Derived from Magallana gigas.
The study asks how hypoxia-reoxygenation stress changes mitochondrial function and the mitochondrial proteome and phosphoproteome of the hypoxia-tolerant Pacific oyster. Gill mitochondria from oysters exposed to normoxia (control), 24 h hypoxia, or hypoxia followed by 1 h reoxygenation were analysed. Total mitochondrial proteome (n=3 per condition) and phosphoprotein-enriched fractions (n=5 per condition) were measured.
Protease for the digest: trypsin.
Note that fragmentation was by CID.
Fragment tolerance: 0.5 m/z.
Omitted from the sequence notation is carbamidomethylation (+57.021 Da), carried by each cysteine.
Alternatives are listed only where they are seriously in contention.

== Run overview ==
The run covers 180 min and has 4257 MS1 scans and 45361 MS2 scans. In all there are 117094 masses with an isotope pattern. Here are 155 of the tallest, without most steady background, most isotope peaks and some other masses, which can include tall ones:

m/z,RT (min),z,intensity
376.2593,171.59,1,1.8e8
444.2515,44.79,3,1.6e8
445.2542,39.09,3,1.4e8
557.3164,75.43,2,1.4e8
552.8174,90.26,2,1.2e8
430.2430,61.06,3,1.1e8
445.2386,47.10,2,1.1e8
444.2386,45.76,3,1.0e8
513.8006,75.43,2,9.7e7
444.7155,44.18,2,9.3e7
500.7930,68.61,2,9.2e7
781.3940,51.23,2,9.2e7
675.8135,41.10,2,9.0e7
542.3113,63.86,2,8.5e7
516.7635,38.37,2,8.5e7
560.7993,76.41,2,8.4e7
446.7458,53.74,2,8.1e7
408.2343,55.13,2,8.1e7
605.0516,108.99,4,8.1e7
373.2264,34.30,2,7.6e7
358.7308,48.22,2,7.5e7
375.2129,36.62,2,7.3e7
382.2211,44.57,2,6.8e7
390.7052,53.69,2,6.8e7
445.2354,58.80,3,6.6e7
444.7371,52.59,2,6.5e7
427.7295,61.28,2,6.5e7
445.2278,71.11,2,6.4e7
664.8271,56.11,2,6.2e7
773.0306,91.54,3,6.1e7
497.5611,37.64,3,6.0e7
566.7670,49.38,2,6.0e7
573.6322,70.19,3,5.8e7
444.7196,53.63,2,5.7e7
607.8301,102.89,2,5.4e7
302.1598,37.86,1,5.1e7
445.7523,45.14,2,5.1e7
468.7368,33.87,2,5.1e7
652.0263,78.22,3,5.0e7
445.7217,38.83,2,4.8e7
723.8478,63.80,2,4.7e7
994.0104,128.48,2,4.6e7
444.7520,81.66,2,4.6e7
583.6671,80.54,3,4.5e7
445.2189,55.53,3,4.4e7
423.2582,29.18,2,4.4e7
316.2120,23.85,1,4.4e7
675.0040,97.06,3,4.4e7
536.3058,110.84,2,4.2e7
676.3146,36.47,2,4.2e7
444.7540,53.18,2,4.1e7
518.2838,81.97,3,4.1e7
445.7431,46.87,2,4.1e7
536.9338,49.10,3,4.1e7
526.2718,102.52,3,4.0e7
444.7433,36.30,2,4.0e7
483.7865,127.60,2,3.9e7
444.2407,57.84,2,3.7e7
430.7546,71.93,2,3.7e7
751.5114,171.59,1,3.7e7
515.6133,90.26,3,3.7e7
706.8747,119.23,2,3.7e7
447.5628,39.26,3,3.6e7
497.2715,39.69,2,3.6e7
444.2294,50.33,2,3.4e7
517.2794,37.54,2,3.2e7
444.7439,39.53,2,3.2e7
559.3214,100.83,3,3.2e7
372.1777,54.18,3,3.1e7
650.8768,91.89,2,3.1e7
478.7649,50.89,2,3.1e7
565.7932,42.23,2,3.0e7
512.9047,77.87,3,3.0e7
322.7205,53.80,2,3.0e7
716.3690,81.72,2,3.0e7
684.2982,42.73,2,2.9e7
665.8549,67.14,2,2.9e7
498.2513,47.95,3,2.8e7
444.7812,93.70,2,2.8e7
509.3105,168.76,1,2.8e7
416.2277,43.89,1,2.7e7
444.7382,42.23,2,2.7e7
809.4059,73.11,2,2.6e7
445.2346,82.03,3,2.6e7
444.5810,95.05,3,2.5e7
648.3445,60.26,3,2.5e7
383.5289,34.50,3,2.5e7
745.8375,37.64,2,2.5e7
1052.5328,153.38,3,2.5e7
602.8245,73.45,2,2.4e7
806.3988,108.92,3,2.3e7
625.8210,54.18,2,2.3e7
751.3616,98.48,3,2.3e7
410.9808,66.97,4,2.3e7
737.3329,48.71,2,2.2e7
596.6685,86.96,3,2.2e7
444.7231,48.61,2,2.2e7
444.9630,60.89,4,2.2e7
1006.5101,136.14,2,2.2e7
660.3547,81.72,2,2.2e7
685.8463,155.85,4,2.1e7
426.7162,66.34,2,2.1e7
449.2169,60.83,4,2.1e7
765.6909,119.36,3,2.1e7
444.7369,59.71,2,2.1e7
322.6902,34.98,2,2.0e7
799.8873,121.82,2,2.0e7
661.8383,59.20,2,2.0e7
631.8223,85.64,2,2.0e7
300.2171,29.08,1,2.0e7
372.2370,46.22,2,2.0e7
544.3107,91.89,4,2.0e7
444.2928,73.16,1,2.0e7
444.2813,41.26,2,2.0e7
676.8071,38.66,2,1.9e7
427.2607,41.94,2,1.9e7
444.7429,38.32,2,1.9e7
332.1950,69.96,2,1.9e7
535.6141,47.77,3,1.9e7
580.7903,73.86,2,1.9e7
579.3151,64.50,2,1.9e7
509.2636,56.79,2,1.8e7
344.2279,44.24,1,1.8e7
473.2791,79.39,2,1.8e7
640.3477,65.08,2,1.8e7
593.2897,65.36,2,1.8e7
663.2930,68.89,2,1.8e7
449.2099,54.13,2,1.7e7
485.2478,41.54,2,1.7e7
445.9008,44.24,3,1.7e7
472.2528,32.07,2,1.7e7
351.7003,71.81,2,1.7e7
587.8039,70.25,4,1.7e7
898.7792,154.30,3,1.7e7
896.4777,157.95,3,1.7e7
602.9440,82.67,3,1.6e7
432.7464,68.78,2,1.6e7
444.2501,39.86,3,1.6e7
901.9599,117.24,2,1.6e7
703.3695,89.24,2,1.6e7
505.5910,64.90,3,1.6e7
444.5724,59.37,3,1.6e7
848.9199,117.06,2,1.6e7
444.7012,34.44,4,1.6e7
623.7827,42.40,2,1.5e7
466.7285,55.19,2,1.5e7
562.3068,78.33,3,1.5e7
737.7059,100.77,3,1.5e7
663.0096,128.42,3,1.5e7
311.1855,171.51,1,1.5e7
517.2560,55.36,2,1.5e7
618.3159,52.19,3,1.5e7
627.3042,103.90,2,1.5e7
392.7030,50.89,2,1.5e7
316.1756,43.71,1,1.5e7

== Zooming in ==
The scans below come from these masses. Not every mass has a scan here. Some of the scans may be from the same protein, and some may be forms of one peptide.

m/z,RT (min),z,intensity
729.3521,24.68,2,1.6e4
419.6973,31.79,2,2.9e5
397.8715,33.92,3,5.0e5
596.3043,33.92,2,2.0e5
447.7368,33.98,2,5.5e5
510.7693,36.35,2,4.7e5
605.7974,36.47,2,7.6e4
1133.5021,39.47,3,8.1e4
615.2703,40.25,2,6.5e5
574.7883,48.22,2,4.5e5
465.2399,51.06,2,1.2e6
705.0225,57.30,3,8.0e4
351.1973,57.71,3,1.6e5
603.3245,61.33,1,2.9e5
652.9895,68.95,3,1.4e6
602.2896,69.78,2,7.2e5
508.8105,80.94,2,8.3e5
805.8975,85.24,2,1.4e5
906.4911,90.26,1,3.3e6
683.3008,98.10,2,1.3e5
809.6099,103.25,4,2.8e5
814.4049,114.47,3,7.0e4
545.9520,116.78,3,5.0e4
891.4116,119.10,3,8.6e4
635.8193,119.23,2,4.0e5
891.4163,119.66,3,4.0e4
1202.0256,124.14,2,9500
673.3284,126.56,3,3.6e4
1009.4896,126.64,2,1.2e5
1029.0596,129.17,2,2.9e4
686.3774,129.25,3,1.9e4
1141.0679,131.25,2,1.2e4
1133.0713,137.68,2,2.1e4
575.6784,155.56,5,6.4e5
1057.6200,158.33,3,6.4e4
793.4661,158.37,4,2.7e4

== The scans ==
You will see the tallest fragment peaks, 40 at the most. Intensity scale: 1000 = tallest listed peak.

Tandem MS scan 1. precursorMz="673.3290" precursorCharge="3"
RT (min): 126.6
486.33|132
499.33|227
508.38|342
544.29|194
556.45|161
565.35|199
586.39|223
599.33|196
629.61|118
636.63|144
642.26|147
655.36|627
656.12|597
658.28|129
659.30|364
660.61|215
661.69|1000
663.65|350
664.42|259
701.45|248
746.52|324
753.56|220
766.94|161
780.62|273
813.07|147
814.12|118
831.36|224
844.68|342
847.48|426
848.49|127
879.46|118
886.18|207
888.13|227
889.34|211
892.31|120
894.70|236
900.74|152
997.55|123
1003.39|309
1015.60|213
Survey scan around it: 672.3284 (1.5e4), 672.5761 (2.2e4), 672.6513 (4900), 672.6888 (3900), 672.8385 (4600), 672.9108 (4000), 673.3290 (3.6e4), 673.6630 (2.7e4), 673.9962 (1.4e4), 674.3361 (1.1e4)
Annotation: 486.33 y(4); 508.38 y(9)^2; 565.35 y(10)^2; 586.39 b(11)^2; 599.33 y(5); 642.26 b(6)-NH3; 659.30 b(6); 701.45 b(13)-H2O^2; 746.52 y(6); 766.94 b(14)^2; 831.36 b(15)^2; 847.48 y(7); 848.49 y(7)+i; 888.13 b(16)^2; 1003.39 b(9); 1015.60 y(9)
Sequence: NDNSDITENPATFLELPK - 99%
Source protein: G-protein coupled receptor 133 (A0A8W8NH01, Magallana gigas)

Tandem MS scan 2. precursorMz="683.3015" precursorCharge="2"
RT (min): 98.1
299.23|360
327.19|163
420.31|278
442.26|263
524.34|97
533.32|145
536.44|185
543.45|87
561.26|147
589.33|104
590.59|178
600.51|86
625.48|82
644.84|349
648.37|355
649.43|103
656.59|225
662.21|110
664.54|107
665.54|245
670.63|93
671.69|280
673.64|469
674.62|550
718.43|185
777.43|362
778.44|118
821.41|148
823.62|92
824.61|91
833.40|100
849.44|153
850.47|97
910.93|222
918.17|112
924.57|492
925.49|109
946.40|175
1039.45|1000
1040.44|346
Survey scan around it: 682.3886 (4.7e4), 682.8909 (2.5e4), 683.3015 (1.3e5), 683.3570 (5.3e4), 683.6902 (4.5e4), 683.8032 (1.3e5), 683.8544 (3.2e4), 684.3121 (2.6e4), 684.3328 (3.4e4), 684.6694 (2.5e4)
Annotation: 299.23 a(2); 327.19 b(2); 420.31 y(4); 442.26 b(3); 533.32 y(5); 561.26 a(4); 589.33 b(4); 648.37 y(6); 649.43 y(6)+i; 674.62 precursor-H2O^2; 718.43 b(5); 777.43 y(7); 778.44 y(7)+i; 833.40 b(6); 924.57 y(8); 925.49 y(8)+i; 946.40 b(7); 1039.45 y(9); 1040.44 y(9)+i
Sequence: YYDFEDLGTSR - 99%
Source protein: Actin-binding LIM protein 1 (CGI_10015326, K1R4C2, Magallana gigas)

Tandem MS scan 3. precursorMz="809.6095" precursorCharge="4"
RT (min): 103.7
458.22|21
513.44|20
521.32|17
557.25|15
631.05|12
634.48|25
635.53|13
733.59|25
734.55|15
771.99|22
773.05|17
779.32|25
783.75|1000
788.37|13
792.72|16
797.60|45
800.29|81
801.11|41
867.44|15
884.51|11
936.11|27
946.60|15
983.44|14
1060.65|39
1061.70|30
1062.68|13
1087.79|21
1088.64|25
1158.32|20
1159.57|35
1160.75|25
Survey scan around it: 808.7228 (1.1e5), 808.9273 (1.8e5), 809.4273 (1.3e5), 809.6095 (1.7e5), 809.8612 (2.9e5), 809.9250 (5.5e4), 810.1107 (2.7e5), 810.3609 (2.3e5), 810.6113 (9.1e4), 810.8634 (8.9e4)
Annotation: no ion series assigned
Sequence: unidentified

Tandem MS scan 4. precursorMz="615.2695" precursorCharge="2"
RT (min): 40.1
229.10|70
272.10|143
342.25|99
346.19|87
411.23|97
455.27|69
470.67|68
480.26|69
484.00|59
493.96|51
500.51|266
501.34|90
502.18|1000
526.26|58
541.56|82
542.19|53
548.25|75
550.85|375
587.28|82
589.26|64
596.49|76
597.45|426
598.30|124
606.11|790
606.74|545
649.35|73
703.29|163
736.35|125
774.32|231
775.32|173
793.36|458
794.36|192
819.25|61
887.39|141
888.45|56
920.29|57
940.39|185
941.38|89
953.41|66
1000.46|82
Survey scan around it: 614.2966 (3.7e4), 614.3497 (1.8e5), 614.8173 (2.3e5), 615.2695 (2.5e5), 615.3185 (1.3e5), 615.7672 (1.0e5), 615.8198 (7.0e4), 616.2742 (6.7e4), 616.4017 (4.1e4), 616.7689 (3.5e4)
Annotation: 272.10 b(2)-H2O; 411.23 y(3); 470.67 y(8)^2; 493.96 b(4); 548.25 y(4); 550.85 y(9)^2; 606.11 precursor-H2O^2; 649.35 y(5); 736.35 y(6); 793.36 y(7); 794.36 y(7)+i; 819.25 b(7); 920.29 b(8); 940.39 y(8); 941.38 y(8)+i
Sequence: (ac)-SCFGSTHTYK - 90%
Source protein: Calpain-5 (CGI_10008828, K1R1C6, Magallana gigas)

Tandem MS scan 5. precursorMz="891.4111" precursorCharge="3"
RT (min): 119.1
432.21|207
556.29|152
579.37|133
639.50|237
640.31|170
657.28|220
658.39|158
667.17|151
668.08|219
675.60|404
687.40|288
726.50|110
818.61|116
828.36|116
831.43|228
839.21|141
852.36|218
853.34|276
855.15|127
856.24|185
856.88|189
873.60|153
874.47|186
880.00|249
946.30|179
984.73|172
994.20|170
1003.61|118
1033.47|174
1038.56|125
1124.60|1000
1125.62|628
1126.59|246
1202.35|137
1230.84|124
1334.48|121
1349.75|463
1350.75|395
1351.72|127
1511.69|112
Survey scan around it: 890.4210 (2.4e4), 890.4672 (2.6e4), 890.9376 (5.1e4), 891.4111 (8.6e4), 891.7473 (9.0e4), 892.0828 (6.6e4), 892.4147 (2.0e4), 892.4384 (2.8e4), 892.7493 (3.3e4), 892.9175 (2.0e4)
Annotation: 639.50 y(11)^2; 668.08 y(12)^2; 687.40 y(5); 831.43 y(7); 852.36 b(7); 855.15 b(15)-H2O^2; 873.60 y(15)-H2O^2; 946.30 y(8); 1003.61 y(18)^2; 1033.47 y(9); 1038.56 b(9); 1202.35 y(21)^2; 1334.48 y(12)
Sequence: LRNPWGQGEWNGPFSDGSPEWQK - 90%
Source protein: Calpain-5 (CGI_10008828, K1R1C6, Magallana gigas)

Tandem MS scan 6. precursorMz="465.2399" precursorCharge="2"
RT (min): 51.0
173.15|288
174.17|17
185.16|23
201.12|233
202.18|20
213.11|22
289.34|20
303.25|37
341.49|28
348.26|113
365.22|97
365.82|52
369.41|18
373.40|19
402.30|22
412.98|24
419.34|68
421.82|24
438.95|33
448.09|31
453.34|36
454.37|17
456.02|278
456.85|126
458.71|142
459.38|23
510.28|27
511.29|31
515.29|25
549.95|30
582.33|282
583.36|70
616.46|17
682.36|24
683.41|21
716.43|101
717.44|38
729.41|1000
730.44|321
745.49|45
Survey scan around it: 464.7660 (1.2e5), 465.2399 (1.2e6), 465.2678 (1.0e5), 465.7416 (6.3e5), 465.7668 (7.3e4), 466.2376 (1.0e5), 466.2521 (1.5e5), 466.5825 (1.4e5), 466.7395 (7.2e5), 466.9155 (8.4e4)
Annotation: 173.15 a(2); 201.12 b(2); 348.26 b(3); 365.22 y(6)^2; 402.30 y(4)-NH3; 419.34 y(4); 421.82 y(7)^2; 511.29 b(4); 582.33 y(5); 583.36 y(5)+i; 729.41 y(6); 730.44 y(6)+i
Sequence: SLFYSQGK - 99%
Source protein: Calpain-5 (CGI_10008828, K1R1C6, Magallana gigas)

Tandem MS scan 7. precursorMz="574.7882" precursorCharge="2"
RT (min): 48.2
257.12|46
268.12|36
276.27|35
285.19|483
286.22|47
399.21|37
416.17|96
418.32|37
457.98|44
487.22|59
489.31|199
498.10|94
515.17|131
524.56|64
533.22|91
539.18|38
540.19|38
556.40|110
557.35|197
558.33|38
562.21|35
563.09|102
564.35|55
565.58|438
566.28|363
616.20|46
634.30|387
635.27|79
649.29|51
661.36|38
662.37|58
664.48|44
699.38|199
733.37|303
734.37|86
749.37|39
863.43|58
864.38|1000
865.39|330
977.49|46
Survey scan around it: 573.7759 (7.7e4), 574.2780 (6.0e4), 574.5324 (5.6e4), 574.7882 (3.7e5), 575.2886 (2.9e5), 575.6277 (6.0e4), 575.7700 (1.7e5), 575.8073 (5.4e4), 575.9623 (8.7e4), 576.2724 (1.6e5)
Annotation: 257.12 a(3); 268.12 b(3)-NH3; 276.27 y(2); 285.19 b(3); 399.21 b(4)-NH3; 416.17 b(4); 418.32 y(4); 487.22 a(5); 489.31 y(9)^2; 498.10 b(5)-NH3; 515.17 b(5); 533.22 y(5); 565.58 precursor-H2O^2; 634.30 y(6); 635.27 y(6)+i; 733.37 y(7); 734.37 y(7)+i; 864.38 y(8); 865.39 y(8)+i; 977.49 y(9)
Sequence: NGIMVTDAATR - 99%
Source protein: G-protein coupled receptor 133 (A0A8W8NH01, Magallana gigas)

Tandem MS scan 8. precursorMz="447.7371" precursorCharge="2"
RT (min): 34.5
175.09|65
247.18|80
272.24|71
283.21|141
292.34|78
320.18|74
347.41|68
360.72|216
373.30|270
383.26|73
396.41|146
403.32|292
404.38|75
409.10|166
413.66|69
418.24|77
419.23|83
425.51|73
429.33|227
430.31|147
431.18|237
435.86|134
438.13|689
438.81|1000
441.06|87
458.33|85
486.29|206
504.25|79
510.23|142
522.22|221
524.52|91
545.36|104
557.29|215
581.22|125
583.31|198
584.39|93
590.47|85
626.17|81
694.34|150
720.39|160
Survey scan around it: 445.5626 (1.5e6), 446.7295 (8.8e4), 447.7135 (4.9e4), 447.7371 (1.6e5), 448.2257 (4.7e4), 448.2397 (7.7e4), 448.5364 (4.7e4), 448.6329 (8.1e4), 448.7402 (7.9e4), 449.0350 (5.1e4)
Annotation: 272.24 y(2); 320.18 b(3)-H2O; 360.72 y(6)^2; 373.30 y(3); 409.10 b(4); 438.81 precursor-H2O^2; 486.29 y(4); 504.25 b(5)-H2O; 522.22 b(5); 557.29 y(5); 720.39 y(6) or b(7)
Sequence: SSYALTPR - 99%
Source protein: Actin-binding LIM protein 1 (CGI_10015326, K1R4C2, Magallana gigas)

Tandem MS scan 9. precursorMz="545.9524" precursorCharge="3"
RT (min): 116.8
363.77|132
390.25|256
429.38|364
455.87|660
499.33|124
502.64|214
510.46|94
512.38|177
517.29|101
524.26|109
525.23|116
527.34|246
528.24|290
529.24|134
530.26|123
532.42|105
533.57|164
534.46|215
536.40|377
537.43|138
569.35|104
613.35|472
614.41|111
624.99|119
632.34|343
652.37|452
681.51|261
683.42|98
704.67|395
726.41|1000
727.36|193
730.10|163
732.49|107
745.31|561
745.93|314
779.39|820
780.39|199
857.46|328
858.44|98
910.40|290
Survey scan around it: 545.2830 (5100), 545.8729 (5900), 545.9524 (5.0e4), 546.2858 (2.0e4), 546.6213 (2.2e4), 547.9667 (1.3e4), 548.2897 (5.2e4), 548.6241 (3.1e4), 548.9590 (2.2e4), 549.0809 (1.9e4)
Annotation: 363.77 b(6)^2; 390.25 y(6)^2; 429.38 b(7)^2; 455.87 y(7)^2; 499.33 y(4)-H2O; 512.38 y(8)^2; 517.29 y(4); 613.35 b(5); 614.41 b(5)+i; 624.99 b(10)^2; 632.34 y(5); 681.51 b(11)^2; 726.41 b(6); 727.36 b(6)+i; 745.31 b(12)^2; 779.39 y(6); 780.39 y(6)+i; 857.46 b(7); 858.44 b(7)+i; 910.40 y(7)
Sequence: RIEDVLMFDELQK - 99%
Source protein: NADH dehydrogenase [ubiquinone] 1 beta subcomplex subunit 5, mitochondrial (CGI_10012417, K1P3Y3, Magallana gigas)

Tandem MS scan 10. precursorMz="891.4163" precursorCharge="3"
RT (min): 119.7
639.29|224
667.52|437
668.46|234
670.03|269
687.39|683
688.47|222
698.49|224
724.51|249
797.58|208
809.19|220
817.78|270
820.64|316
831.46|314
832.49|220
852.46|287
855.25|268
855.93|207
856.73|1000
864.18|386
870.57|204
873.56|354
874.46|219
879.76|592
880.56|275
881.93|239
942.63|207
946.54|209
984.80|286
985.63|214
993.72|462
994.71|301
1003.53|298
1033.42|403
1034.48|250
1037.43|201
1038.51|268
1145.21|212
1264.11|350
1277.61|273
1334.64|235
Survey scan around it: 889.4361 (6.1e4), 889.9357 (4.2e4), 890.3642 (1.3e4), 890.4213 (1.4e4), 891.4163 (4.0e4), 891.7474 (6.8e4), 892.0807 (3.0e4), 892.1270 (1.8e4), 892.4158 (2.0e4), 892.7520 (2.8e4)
The same precursor as scan 5. Shared peaks include scan 5's b(9), y(5), y(7), y(8), y(9), y(11)^2, y(12) and y(18)^2.
Annotation: 639.29 y(11)^2; 667.52 b(5) or y(12)^2; 670.03 b(11)^2; 687.39 y(5); 688.47 y(5)+i; 698.49 b(12)^2; 724.51 b(6); 817.78 y(14)^2; 820.64 b(14)^2; 831.46 y(7); 852.46 b(7); 864.18 b(15)^2; 946.54 y(8); 993.72 b(18)^2; 1003.53 y(18)^2; 1033.42 y(9); 1034.48 y(9)+i; 1038.51 b(9); 1145.21 y(20)^2; 1277.61 y(11); 1334.64 y(12)
Sequence: LRNPWGQGEWNGPFSDGSPEWQK - 99%
Source protein: Calpain-5 (CGI_10008828, K1R1C6, Magallana gigas)

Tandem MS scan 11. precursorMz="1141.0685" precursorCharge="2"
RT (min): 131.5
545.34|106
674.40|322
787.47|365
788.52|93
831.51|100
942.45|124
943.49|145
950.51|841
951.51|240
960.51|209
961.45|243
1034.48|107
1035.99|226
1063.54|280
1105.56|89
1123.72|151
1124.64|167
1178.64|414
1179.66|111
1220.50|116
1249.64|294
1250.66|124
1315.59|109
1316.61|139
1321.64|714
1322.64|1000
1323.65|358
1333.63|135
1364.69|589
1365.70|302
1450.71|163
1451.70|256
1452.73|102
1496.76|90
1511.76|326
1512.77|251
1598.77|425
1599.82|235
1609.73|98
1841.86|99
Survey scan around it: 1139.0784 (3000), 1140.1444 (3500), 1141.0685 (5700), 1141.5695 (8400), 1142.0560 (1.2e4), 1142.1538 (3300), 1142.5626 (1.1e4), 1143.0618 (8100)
Annotation: 787.47 y(7)-NH3; 788.52 y(7)-NH3+i; 831.51 b(7); 942.45 b(8)-H2O; 943.49 b(8)-NH3; 960.51 b(8); 1063.54 y(9)-NH3; 1321.64 y(12); 1450.71 y(13)
Sequence: M(ox)SQLELLEPGSFEENLTISK - 60%
Source protein: Poly [ADP-ribose] polymerase 12 (A0A8W8MJR2, Magallana gigas), if the peptide is right

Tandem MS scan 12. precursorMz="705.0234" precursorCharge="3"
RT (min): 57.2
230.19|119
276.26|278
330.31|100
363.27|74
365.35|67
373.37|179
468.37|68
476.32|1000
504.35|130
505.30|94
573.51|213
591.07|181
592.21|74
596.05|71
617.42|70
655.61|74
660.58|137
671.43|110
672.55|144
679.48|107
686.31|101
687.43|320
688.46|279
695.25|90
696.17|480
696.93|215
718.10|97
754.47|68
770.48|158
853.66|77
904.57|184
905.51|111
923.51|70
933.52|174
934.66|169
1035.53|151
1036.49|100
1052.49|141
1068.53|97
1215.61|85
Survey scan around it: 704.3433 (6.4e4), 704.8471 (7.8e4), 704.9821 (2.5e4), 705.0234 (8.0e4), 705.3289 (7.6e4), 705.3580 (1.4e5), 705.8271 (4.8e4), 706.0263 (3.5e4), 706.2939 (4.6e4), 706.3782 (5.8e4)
Annotation: 591.07 y(10)^2; 596.05 b(11)^2; 660.58 b(12)^2; 671.43 b(7); 672.55 y(11)^2; 679.48 y(6); 718.10 b(13)^2; 770.48 b(8); 923.51 y(8); 933.52 b(9); 1035.53 y(9)-NH3; 1036.49 y(9)-NH3+i; 1052.49 y(9)
Sequence: RGAVSAEVYKEEDAAQYVK - 90%
Source protein: cAMP-dependent protein kinase regulatory subunit (CGI_10010758, K1RXA0, Magallana gigas)

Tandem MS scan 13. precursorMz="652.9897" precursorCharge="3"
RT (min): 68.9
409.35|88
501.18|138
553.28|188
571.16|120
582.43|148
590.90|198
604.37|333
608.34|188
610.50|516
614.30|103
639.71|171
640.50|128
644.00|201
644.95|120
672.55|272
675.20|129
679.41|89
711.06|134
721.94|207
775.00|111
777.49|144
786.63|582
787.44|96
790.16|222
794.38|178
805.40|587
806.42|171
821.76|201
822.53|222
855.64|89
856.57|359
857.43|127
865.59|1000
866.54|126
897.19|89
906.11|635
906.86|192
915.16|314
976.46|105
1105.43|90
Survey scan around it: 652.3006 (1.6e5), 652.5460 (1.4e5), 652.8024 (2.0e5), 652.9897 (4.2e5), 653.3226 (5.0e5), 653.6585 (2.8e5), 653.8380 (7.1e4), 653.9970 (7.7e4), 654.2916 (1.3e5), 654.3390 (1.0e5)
Against scan 12, this peptide measures about 156.10 Da lighter. Recurring here: that scan's y(6), y(10)^2 and y(11)^2. Shifted by that mass, divided by the ion's charge: that scan's b(8) to 614.30 (b(7) here), b(13)^2 to 639.71 (b(12)^2 here).
Annotation: 409.35 y(3); 590.90 y(10)^2; 608.34 y(5); 610.50 y(16)^3; 614.30 b(7); 639.71 b(12)^2; 672.55 y(11)^2; 675.20 b(13)^2; 679.41 y(6); 711.06 b(14)^2; 721.94 y(12)^2; 775.00 b(15)^2; 786.63 y(13)^2; 794.38 y(7); 821.76 y(14)^2; 856.57 b(16)^2; 865.59 y(15)^2; 906.11 b(17)^2; 915.16 y(16)^2
Sequence: GAVSAEVYKEEDAAQYVK - 99%
Source protein: cAMP-dependent protein kinase regulatory subunit (CGI_10010758, K1RXA0, Magallana gigas)

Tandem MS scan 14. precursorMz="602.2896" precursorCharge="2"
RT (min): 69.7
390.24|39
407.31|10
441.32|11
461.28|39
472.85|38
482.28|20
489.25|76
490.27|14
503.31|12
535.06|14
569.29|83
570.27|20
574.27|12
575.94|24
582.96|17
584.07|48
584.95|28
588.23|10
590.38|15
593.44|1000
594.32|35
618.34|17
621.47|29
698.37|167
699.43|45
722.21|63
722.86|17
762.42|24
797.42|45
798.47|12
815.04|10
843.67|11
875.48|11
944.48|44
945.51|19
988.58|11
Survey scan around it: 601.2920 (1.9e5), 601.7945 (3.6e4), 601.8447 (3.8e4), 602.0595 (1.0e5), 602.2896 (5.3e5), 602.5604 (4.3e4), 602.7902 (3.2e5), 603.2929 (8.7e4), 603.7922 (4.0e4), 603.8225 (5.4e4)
Annotation: 472.85 y(8)^2; 482.28 y(4); 489.25 b(4)-NH3; 490.27 b(4)-NH3+i; 569.29 y(5); 570.27 y(5)+i; 593.44 precursor-H2O^2; 698.37 y(6); 699.43 y(6)+i; 722.21 b(6); 797.42 y(7); 798.47 y(7)+i; 944.48 y(8); 945.51 y(8)+i
Sequence: QMFVESSTFK - 99%
Source protein: Calpain-5 (CGI_10008828, K1R1C6, Magallana gigas)

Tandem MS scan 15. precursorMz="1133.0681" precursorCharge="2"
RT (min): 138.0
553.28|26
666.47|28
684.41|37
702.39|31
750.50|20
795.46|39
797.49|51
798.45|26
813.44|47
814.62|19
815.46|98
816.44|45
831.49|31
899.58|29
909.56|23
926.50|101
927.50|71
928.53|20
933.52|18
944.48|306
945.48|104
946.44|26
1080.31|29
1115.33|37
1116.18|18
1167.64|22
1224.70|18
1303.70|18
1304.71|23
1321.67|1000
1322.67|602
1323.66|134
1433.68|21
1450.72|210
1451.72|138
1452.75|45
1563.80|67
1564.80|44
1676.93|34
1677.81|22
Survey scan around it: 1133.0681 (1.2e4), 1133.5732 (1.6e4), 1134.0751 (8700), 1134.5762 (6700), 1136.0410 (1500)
Annotation: 684.41 b(6)-H2O; 702.39 b(6); 797.49 b(7)-H2O; 815.46 b(7); 816.44 b(7)+i; 926.50 b(8)-H2O; 933.52 y(8); 944.48 b(8); 945.48 b(8)+i; 1224.70 y(11); 1303.70 y(12)-H2O; 1321.67 y(12); 1322.67 y(12)+i; 1450.72 y(13); 1451.72 y(13)+i; 1563.80 y(14); 1564.80 y(14)+i; 1676.93 y(15); 1677.81 y(15)+i
Sequence: MSQLELLEPGSFEENLTISK - 90%
Source protein: Poly [ADP-ribose] polymerase 12 (A0A8W8MJR2, Magallana gigas)

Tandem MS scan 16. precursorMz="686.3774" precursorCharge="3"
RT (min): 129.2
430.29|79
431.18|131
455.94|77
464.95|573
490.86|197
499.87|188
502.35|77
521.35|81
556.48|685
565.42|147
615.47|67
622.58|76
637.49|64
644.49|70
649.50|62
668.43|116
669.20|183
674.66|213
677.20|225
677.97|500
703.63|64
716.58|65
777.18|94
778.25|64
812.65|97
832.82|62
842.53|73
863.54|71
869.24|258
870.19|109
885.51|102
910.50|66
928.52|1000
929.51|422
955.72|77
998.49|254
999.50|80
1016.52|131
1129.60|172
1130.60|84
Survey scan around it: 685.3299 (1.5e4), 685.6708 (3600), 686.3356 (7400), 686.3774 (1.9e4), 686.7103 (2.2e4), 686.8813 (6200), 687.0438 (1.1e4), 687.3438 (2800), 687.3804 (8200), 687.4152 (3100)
Annotation: 464.95 y(8)^2; 499.87 b(10)-H2O^2; 502.35 y(4); 521.35 y(9)^2; 556.48 b(11)-H2O^2; 565.42 b(11)^2; 615.47 y(5); 622.58 y(11)^2; 716.58 y(6); 842.53 b(16)^2; 910.50 y(8)-H2O; 928.52 y(8); 929.51 y(8)+i; 998.49 b(10)-H2O; 1016.52 b(10); 1129.60 b(11); 1130.60 b(11)+i
Sequence: LGLSENSLTTLPDTLQNLK - 90%
Source protein: Leucine-rich repeat protein soc-2 homolog (A0A8W8NC49, Magallana gigas)

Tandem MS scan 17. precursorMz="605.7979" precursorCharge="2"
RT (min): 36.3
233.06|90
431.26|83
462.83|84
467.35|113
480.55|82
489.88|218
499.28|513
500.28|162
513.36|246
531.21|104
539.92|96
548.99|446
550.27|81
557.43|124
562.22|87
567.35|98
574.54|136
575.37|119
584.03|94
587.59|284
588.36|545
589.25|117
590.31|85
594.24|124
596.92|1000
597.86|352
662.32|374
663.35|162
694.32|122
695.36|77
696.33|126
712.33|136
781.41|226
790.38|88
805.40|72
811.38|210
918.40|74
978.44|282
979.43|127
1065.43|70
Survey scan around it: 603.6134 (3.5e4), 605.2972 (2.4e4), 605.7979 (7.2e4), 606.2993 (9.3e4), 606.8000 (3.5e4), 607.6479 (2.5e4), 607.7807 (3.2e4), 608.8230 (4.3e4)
Annotation: 233.06 b(2); 489.88 y(8)^2; 499.28 y(4); 500.28 y(4)+i; 531.21 b(5)-H2O; 596.92 precursor-H2O^2; 662.32 y(5); 663.35 y(5)+i; 694.32 b(6)-H2O; 712.33 b(6); 790.38 y(6); 978.44 y(8); 979.43 y(8)+i
Sequence: TMSTQYPVQR - 90%
Source protein: Actin-binding LIM protein 1 (CGI_10015326, K1R4C2, Magallana gigas)

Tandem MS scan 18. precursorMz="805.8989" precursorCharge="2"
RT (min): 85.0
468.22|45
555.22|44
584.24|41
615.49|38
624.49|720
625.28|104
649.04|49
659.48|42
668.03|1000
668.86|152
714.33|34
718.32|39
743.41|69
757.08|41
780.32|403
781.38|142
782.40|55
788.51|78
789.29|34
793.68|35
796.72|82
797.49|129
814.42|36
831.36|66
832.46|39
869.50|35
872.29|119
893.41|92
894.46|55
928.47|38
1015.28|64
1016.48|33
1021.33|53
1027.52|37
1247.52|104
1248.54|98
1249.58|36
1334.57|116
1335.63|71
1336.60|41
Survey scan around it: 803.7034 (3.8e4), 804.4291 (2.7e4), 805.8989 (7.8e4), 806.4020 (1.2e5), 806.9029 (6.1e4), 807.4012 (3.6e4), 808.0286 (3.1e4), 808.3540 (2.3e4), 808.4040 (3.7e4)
Annotation: 584.24 y(5); 624.49 y(11)^2; 668.03 y(12)^2; 718.32 b(6); 780.32 y(7); 781.38 y(7)+i; 796.72 precursor-H2O^2; 814.42 b(7)-NH3; 831.36 b(7); 832.46 b(7)+i; 893.41 y(8); 894.46 y(8)+i; 928.47 b(8); 1021.33 y(9); 1027.52 b(9); 1247.52 y(11); 1248.54 y(11)+i; 1334.57 y(12); 1335.63 y(12)+i
Sequence: YISPEQLPVCYGGK - 99%
Source protein: SEC14-like protein 2 (CGI_10023256, K1R1F6, Magallana gigas)

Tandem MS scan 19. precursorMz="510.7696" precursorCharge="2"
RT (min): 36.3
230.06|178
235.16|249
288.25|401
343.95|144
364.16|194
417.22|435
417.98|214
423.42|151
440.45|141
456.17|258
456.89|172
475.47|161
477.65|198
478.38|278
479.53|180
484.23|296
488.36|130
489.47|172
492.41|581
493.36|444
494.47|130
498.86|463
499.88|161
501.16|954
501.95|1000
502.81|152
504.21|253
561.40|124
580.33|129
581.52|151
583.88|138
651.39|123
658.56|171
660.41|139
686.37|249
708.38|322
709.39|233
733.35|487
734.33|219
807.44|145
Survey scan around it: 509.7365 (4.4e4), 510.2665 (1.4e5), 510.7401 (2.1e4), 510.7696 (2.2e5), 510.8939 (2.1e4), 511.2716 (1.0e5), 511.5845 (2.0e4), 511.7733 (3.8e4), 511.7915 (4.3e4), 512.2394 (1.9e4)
Annotation: no ion series assigned
Sequence: unassigned

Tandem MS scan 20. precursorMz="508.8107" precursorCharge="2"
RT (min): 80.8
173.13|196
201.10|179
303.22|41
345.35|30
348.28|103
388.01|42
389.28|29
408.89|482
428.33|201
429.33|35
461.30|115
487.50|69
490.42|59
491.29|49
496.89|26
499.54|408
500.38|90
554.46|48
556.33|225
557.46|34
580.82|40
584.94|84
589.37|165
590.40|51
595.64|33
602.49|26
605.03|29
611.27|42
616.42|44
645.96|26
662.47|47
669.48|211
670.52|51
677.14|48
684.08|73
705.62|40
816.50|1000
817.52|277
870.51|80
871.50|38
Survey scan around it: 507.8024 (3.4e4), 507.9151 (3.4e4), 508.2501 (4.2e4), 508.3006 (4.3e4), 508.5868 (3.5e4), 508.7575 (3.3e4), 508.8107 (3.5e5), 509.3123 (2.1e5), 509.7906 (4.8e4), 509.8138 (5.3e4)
Annotation: 173.13 a(2); 201.10 b(2); 348.28 b(3); 408.89 y(7)^2; 428.33 y(4); 429.33 y(4)+i; 461.30 b(4); 499.54 precursor-H2O^2; 556.33 y(5); 557.46 y(5)+i; 589.37 b(5); 590.40 b(5)+i; 669.48 y(6); 670.52 y(6)+i; 816.50 y(7); 817.52 y(7)+i; 870.51 b(8); 871.50 b(8)+i
Sequence: SIFLQPALK - 99%
Source protein: Calpain-5 (CGI_10008828, K1R1C6, Magallana gigas)

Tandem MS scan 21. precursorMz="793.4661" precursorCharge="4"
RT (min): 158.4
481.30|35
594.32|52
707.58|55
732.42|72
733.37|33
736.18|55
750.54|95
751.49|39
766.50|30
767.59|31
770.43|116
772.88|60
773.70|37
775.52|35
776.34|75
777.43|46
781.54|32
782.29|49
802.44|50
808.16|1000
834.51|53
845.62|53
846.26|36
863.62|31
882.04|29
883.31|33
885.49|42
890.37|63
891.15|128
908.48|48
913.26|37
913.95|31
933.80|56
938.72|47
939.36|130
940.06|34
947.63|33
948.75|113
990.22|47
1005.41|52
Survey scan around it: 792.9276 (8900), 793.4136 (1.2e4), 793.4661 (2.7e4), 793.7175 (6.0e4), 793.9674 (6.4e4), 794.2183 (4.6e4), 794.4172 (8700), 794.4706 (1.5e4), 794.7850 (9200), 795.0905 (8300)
Annotation: 750.54 b(7); 751.49 b(7)+i; 770.43 y(21)^3; 808.16 y(22)^3 or y(7); 863.62 b(8); 939.36 y(17)-H2O^2 or y(17)-NH3^2
Sequence: ITLPVLLLNANNDPLVPLPLLEIGKEYAK - 90%
Source protein: AN1-type zinc finger protein 6 (A0A8W8P276, Magallana gigas)

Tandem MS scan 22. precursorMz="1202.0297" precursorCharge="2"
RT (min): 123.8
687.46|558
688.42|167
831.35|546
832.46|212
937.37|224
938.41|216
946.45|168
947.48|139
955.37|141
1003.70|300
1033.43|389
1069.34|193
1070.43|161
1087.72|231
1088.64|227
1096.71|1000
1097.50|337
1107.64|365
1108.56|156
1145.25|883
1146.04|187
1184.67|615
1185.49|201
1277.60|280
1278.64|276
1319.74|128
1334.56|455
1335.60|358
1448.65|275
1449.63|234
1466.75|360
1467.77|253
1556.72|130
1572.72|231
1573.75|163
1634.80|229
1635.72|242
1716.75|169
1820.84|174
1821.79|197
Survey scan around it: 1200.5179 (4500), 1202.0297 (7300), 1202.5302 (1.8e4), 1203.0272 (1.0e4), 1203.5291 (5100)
Relative to scan 5, this peptide measures about 269.17 Da lighter. Recurring here: that scan's y(5), y(7), y(8), y(9), y(12) and y(18)^2.
Annotation: 687.46 y(5); 688.42 y(5)+i; 831.35 y(7); 832.46 y(7)+i; 937.37 b(8)-H2O; 946.45 y(8); 955.37 b(8); 1003.70 y(18)^2; 1033.43 y(9); 1069.34 b(9); 1070.43 b(9)+i; 1087.72 y(19)-H2O^2; 1096.71 y(19)^2; 1145.25 y(20)^2; 1277.60 y(11); 1278.64 y(11)+i; 1334.56 y(12); 1335.60 y(12)+i; 1448.65 y(13); 1449.63 y(13)+i; 1572.72 b(14); 1573.75 b(14)+i; 1634.80 y(14); 1635.72 y(14)+i; 1716.75 b(16); 1820.84 y(16); 1821.79 y(16)+i
Sequence: NPWGQGEWNGPFSDGSPEWQK - 99%
Source protein: Calpain-5 (CGI_10008828, K1R1C6, Magallana gigas)

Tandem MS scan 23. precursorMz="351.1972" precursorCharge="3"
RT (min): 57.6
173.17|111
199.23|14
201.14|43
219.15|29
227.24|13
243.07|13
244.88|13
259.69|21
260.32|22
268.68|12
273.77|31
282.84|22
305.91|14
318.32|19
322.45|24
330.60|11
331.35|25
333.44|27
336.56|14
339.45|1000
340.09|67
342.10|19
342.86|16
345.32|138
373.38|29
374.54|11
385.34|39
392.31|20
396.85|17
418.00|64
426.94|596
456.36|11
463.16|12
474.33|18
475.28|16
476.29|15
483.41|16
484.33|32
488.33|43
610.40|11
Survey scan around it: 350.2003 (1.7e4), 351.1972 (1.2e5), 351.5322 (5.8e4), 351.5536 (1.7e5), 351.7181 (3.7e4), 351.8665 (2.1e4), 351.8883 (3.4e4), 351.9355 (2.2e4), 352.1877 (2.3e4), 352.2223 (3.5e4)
Annotation: 260.32 y(2); 282.84 b(5)^2; 345.32 precursor-H2O^3; 373.38 y(3); 488.33 y(4)
Sequence: EHVPTDLLK - 90%
Source protein: Poly [ADP-ribose] polymerase 12 (A0A8W8MJR2, Magallana gigas)

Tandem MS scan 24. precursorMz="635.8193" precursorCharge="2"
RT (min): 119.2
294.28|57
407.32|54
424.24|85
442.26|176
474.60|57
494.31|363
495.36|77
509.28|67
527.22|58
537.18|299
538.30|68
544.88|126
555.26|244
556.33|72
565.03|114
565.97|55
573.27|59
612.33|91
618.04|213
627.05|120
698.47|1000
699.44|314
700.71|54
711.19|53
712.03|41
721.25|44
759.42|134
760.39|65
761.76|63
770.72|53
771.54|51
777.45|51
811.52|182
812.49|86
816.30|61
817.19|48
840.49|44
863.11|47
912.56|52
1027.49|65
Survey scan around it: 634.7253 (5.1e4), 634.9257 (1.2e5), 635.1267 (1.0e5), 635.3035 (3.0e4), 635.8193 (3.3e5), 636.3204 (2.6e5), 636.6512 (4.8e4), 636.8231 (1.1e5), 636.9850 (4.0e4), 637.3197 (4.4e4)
Annotation: 294.28 y(2); 407.32 y(3); 442.26 b(4)-H2O; 494.31 y(4); 495.36 y(4)+i; 555.26 b(5)-H2O; 573.27 b(5); 612.33 b(6)-H2O; 627.05 precursor-H2O^2; 698.47 y(6); 699.44 y(6)+i; 759.42 b(7)-H2O; 777.45 b(7); 811.52 y(7); 812.49 y(7)+i; 912.56 y(8); 1027.49 y(9)
Sequence: ENDTIGFSIFK - 99%
Source protein: Calpain-5 (CGI_10008828, K1R1C6, Magallana gigas)

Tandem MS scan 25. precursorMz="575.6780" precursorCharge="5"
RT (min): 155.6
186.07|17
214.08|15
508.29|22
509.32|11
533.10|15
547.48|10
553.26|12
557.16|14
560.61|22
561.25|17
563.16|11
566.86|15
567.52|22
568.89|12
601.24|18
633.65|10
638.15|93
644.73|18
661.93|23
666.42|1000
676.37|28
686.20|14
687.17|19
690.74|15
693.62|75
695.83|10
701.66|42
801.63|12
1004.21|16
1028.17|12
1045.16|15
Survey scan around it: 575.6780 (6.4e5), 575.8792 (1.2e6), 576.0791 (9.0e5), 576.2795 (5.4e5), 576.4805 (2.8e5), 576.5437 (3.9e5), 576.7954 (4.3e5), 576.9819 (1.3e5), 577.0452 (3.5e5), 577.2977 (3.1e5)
Annotation: 508.29 y(4); 560.61 y(9)^2; 638.15 y(5)-NH3
Sequence: NVLFSHLDDNERSDIFDAMFPVHR - 60%
Source protein: cAMP-dependent protein kinase regulatory subunit (CGI_10010758, K1RXA0, Magallana gigas), if the peptide is right

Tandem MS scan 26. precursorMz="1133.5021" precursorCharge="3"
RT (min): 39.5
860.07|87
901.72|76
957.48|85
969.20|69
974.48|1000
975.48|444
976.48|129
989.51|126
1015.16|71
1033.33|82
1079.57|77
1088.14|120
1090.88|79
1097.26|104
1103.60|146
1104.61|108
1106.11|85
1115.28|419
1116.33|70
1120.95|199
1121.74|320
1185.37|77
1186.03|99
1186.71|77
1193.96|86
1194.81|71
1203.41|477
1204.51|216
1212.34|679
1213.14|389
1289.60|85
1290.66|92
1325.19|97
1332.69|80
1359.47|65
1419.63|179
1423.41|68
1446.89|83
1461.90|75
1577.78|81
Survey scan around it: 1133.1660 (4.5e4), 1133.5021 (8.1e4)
Annotation: 860.07 b(15)^2; 957.48 y(9)-NH3; 974.48 y(9); 975.48 y(9)+i; 989.51 b(18)^2; 1033.33 b(19)^2; 1088.14 b(20)-H2O^2; 1097.26 b(20)^2; 1103.60 y(10); 1104.61 y(10)+i; 1186.71 y(11)-H2O; 1212.34 b(22)^2; 1289.60 b(11); 1332.69 y(12); 1419.63 y(13); 1423.41 y(26)^2; 1577.78 y(15)
Sequence: EGTYTEKHEVDTAQETGTSQTEPQNENTSGK via the M+2 peak - 80%; EGTYTEKHEVDTAQ(deam)ETGTSQTEPQNENTSGK via the M+1 peak - 5%
Either deamidation, or the instrument picked a heavier isotope.
Source protein: cAMP-dependent protein kinase regulatory subunit (CGI_10010758, K1RXA0, Magallana gigas)

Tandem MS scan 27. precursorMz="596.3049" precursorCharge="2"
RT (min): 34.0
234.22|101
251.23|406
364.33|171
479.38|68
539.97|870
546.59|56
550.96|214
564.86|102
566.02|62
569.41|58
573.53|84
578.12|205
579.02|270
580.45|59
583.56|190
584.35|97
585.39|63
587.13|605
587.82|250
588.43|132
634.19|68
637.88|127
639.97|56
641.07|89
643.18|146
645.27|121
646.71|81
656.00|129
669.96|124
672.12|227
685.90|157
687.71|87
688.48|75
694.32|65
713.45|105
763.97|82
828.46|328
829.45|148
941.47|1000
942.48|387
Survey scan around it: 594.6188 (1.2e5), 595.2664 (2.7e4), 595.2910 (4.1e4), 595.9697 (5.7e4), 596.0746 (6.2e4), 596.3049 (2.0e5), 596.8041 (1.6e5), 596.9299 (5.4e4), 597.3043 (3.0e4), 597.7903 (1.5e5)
Annotation: 234.22 b(2)-NH3; 251.23 b(2); 364.33 b(3); 479.38 b(4); 539.97 y(9)^2; 587.13 precursor-H2O^2; 713.45 y(6); 828.46 y(7); 829.45 y(7)+i; 941.47 y(8); 942.48 y(8)+i
Sequence: IHLDSYQSTK - 99%
Source protein: G-protein coupled receptor 133 (A0A8W8NH01, Magallana gigas)

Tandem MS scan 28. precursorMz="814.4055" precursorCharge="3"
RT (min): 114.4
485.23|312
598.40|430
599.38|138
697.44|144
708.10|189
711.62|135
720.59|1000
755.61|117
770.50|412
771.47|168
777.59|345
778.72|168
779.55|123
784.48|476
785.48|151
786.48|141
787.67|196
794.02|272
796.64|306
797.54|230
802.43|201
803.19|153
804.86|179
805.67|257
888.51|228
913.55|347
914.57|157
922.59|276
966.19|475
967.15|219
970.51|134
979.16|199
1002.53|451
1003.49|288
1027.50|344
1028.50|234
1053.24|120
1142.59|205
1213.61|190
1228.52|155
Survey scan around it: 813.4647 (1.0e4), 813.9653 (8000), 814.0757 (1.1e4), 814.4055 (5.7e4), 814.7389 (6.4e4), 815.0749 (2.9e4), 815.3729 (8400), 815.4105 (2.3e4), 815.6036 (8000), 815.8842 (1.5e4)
Annotation: 485.23 y(3); 598.40 y(4); 599.38 y(4)+i; 697.44 y(5); 708.10 b(12)^2; 720.59 y(11)^2; 777.59 y(12)^2; 784.48 y(6); 785.48 y(6)+i; 888.51 b(8); 913.55 y(7); 914.57 y(7)+i; 922.59 b(16)^2; 979.16 b(17)^2; 1002.53 b(9); 1003.49 b(9)+i; 1027.50 y(8); 1028.50 y(8)+i; 1213.61 y(9); 1228.52 b(11)
Sequence: TKTVEDTINPEWNESVIFYR - 90%
Source protein: Calpain-5 (CGI_10008828, K1R1C6, Magallana gigas)

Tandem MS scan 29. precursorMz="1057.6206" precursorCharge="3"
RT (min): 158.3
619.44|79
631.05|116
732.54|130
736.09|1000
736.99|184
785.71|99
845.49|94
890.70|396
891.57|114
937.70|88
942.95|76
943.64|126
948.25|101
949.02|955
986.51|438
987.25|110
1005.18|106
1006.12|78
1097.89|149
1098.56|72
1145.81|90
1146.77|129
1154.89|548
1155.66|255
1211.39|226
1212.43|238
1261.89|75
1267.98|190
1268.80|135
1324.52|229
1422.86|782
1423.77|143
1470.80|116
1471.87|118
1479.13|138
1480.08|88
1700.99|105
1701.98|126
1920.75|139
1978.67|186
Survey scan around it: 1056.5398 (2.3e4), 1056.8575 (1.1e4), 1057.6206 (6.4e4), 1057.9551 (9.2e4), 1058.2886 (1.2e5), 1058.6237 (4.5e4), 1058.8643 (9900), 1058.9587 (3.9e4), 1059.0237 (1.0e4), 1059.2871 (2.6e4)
Annotation: 619.44 b(6)-H2O; 631.05 y(11)^2; 732.54 b(7)-H2O; 736.09 b(14)-H2O^2 or y(13)^2; 785.71 y(14)^2; 845.49 b(8)-H2O or y(23)^3; 890.70 y(16)^2; 937.70 y(8); 948.25 y(17)^2; 949.02 y(26)^3; 986.51 y(27)^3; 1005.18 y(18)^2; 1097.89 y(20)^2; 1154.89 y(21)^2; 1211.39 y(22)^2; 1267.98 y(23)^2; 1324.52 y(24)^2; 1470.80 y(13); 1479.13 y(27)^2; 1700.99 b(16); 1701.98 b(16)+i
Sequence: ITLPVLLLNANNDPLVPLPLLEIGKEYAK - 90%
Source protein: AN1-type zinc finger protein 6 (A0A8W8P276, Magallana gigas)

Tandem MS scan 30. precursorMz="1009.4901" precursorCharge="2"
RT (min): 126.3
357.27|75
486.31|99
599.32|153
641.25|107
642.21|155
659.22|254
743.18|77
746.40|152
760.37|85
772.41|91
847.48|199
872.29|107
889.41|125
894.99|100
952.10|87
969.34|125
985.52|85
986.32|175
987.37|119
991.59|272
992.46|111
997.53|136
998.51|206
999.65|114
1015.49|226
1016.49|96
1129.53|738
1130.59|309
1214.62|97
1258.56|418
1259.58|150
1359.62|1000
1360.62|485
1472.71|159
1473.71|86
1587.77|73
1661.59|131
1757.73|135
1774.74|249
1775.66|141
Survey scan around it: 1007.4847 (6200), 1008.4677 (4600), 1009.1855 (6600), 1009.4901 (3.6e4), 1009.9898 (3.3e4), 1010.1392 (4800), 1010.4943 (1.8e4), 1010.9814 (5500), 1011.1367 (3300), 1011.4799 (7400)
The same neutral mass as scan 1, in a different charge state and at about the same time. Shared peaks include that scan's b(6), y(4), y(5), y(6), y(7) and y(9).
Annotation: 357.27 y(3); 486.31 y(4); 599.32 y(5); 641.25 b(6)-H2O; 642.21 b(6)-NH3; 659.22 b(6); 743.18 b(7)-NH3; 746.40 y(6); 760.37 b(7); 847.48 y(7); 872.29 b(8)-NH3; 889.41 b(8); 894.99 y(16)^2; 986.32 b(9)-NH3; 987.37 b(9)-NH3+i; 997.53 y(9)-H2O; 998.51 y(9)-NH3; 999.65 y(9)-NH3+i; 1015.49 y(9); 1016.49 y(9)+i; 1129.53 y(10); 1130.59 y(10)+i; 1258.56 y(11); 1259.58 y(11)+i; 1359.62 y(12); 1360.62 y(12)+i; 1472.71 y(13); 1473.71 y(13)+i; 1587.77 y(14); 1661.59 b(15); 1757.73 b(16)-NH3; 1774.74 b(16); 1775.66 b(16)+i
Sequence: NDNSDITENPATFLELPK - 99%
Source protein: G-protein coupled receptor 133 (A0A8W8NH01, Magallana gigas)

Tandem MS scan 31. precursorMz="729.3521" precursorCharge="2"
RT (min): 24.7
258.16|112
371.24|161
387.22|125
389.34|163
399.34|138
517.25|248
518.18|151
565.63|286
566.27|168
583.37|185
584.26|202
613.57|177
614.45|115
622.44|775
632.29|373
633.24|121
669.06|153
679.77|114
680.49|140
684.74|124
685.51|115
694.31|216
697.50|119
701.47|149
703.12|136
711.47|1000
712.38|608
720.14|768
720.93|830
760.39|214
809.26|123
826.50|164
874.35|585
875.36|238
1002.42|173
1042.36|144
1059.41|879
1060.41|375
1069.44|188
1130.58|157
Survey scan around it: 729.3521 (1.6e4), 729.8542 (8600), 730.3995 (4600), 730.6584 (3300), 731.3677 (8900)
Annotation: 258.16 y(2)-NH3; 371.24 a(4) or y(3)-H2O; 399.34 b(4); 566.27 b(6)-H2O; 584.26 b(6); 622.44 y(11)^2; 632.29 y(5); 633.24 y(5)+i; 679.77 y(12)^2; 720.14 precursor-H2O^2; 760.39 y(6); 809.26 b(8)-NH3; 826.50 b(8); 874.35 y(7); 875.36 y(7)+i; 1002.42 y(8); 1059.41 y(9); 1060.41 y(9)+i; 1069.44 b(10); 1130.58 y(10)
Sequence: VDLAGQNQNENQK - 99%
Source protein: Eukaryotic translation initiation factor 4B (CGI_10015124, K1QDY6, Magallana gigas)

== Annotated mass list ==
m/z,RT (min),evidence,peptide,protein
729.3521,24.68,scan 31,VDLAGQNQNENQK,Eukaryotic translation initiation factor 4B (K1QDY6)
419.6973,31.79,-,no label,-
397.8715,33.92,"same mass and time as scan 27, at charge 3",IHLDSYQSTK,G-protein coupled receptor 133 (A0A8W8NH01)
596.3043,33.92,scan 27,IHLDSYQSTK,G-protein coupled receptor 133 (A0A8W8NH01)
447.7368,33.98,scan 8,SSYALTPR,Actin-binding LIM protein 1 (K1R4C2)
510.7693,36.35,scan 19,no label,-
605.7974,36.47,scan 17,TMSTQYPVQR,Actin-binding LIM protein 1 (K1R4C2)
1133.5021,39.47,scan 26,EGTYTEKHEVDTAQETGTSQTEPQNENTSGK via the M+2 peak (uncertain),cAMP-dependent protein kinase regulatory subunit (K1RXA0)
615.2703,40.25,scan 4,(ac)-SCFGSTHTYK,Calpain-5 (K1R1C6)
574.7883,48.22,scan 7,NGIMVTDAATR,G-protein coupled receptor 133 (A0A8W8NH01)
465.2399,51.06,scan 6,SLFYSQGK,Calpain-5 (K1R1C6)
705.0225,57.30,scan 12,RGAVSAEVYKEEDAAQYVK,cAMP-dependent protein kinase regulatory subunit (K1RXA0)
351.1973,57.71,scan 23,EHVPTDLLK,Poly [ADP-ribose] polymerase 12 (A0A8W8MJR2)
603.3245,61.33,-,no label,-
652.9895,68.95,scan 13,GAVSAEVYKEEDAAQYVK,cAMP-dependent protein kinase regulatory subunit (K1RXA0)
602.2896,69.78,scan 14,QMFVESSTFK,Calpain-5 (K1R1C6)
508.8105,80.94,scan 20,SIFLQPALK,Calpain-5 (K1R1C6)
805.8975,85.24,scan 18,YISPEQLPVCYGGK,SEC14-like protein 2 (K1R1F6)
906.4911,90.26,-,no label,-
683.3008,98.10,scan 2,YYDFEDLGTSR,Actin-binding LIM protein 1 (K1R4C2)
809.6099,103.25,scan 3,no label,-
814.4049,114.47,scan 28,TKTVEDTINPEWNESVIFYR,Calpain-5 (K1R1C6)
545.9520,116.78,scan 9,RIEDVLMFDELQK,"NADH dehydrogenase [ubiquinone] 1 beta subcomplex subunit 5, mitochondrial (K1P3Y3)"
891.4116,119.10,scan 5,LRNPWGQGEWNGPFSDGSPEWQK,Calpain-5 (K1R1C6)
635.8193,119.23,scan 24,ENDTIGFSIFK,Calpain-5 (K1R1C6)
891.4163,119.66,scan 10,LRNPWGQGEWNGPFSDGSPEWQK,Calpain-5 (K1R1C6)
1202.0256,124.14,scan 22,NPWGQGEWNGPFSDGSPEWQK,Calpain-5 (K1R1C6)
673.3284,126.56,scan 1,NDNSDITENPATFLELPK,G-protein coupled receptor 133 (A0A8W8NH01)
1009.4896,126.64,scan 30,NDNSDITENPATFLELPK,G-protein coupled receptor 133 (A0A8W8NH01)
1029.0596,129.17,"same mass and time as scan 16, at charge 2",LGLSENSLTTLPDTLQNLK,Leucine-rich repeat protein soc-2 homolog (A0A8W8NC49)
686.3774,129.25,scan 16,LGLSENSLTTLPDTLQNLK,Leucine-rich repeat protein soc-2 homolog (A0A8W8NC49)
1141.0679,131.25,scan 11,M(ox)SQLELLEPGSFEENLTISK (uncertain),"Poly [ADP-ribose] polymerase 12 (A0A8W8MJR2), if the peptide is right"
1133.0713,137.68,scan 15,MSQLELLEPGSFEENLTISK,Poly [ADP-ribose] polymerase 12 (A0A8W8MJR2)
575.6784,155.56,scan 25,NVLFSHLDDNERSDIFDAMFPVHR (uncertain),"cAMP-dependent protein kinase regulatory subunit (K1RXA0), if the peptide is right"
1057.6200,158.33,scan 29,ITLPVLLLNANNDPLVPLPLLEIGKEYAK,AN1-type zinc finger protein 6 (A0A8W8P276)
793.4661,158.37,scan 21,ITLPVLLLNANNDPLVPLPLLEIGKEYAK,AN1-type zinc finger protein 6 (A0A8W8P276)

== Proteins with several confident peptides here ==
- Scans 1, 7, 27 and 30: 3 peptides of G-protein coupled receptor 133 (A0A8W8NH01, Magallana gigas). These scans cover residues 48-57, 361-371 and 731-748 of its 1235 residues.
- Scans 2, 8 and 17: 3 peptides of Actin-binding LIM protein 1 (CGI_10015326, K1R4C2, Magallana gigas). These scans cover residues 430-447 and 465-475 of its 586 residues.
- Scans 4, 5, 6, 10, 14, 20, 22, 24 and 28: 8 peptides of Calpain-5 (CGI_10008828, K1R1C6, Magallana gigas). These scans cover residues 2-11, 40-47, 285-307, 415-425, 440-449, 453-461 and 555-574 of its 643 residues.
- Scans 12, 13 and 26: 3 peptides of cAMP-dependent protein kinase regulatory subunit (CGI_10010758, K1RXA0, Magallana gigas). These scans cover residues 23-53 and 123-141 of its 407 residues. Scan 25 may belong here too.
- Scans 15 and 23: 2 peptides of Poly [ADP-ribose] polymerase 12 (A0A8W8MJR2, Magallana gigas). These scans cover residues 1140-1148 and 1172-1191 of its 1424 residues. Scan 11 may belong here too.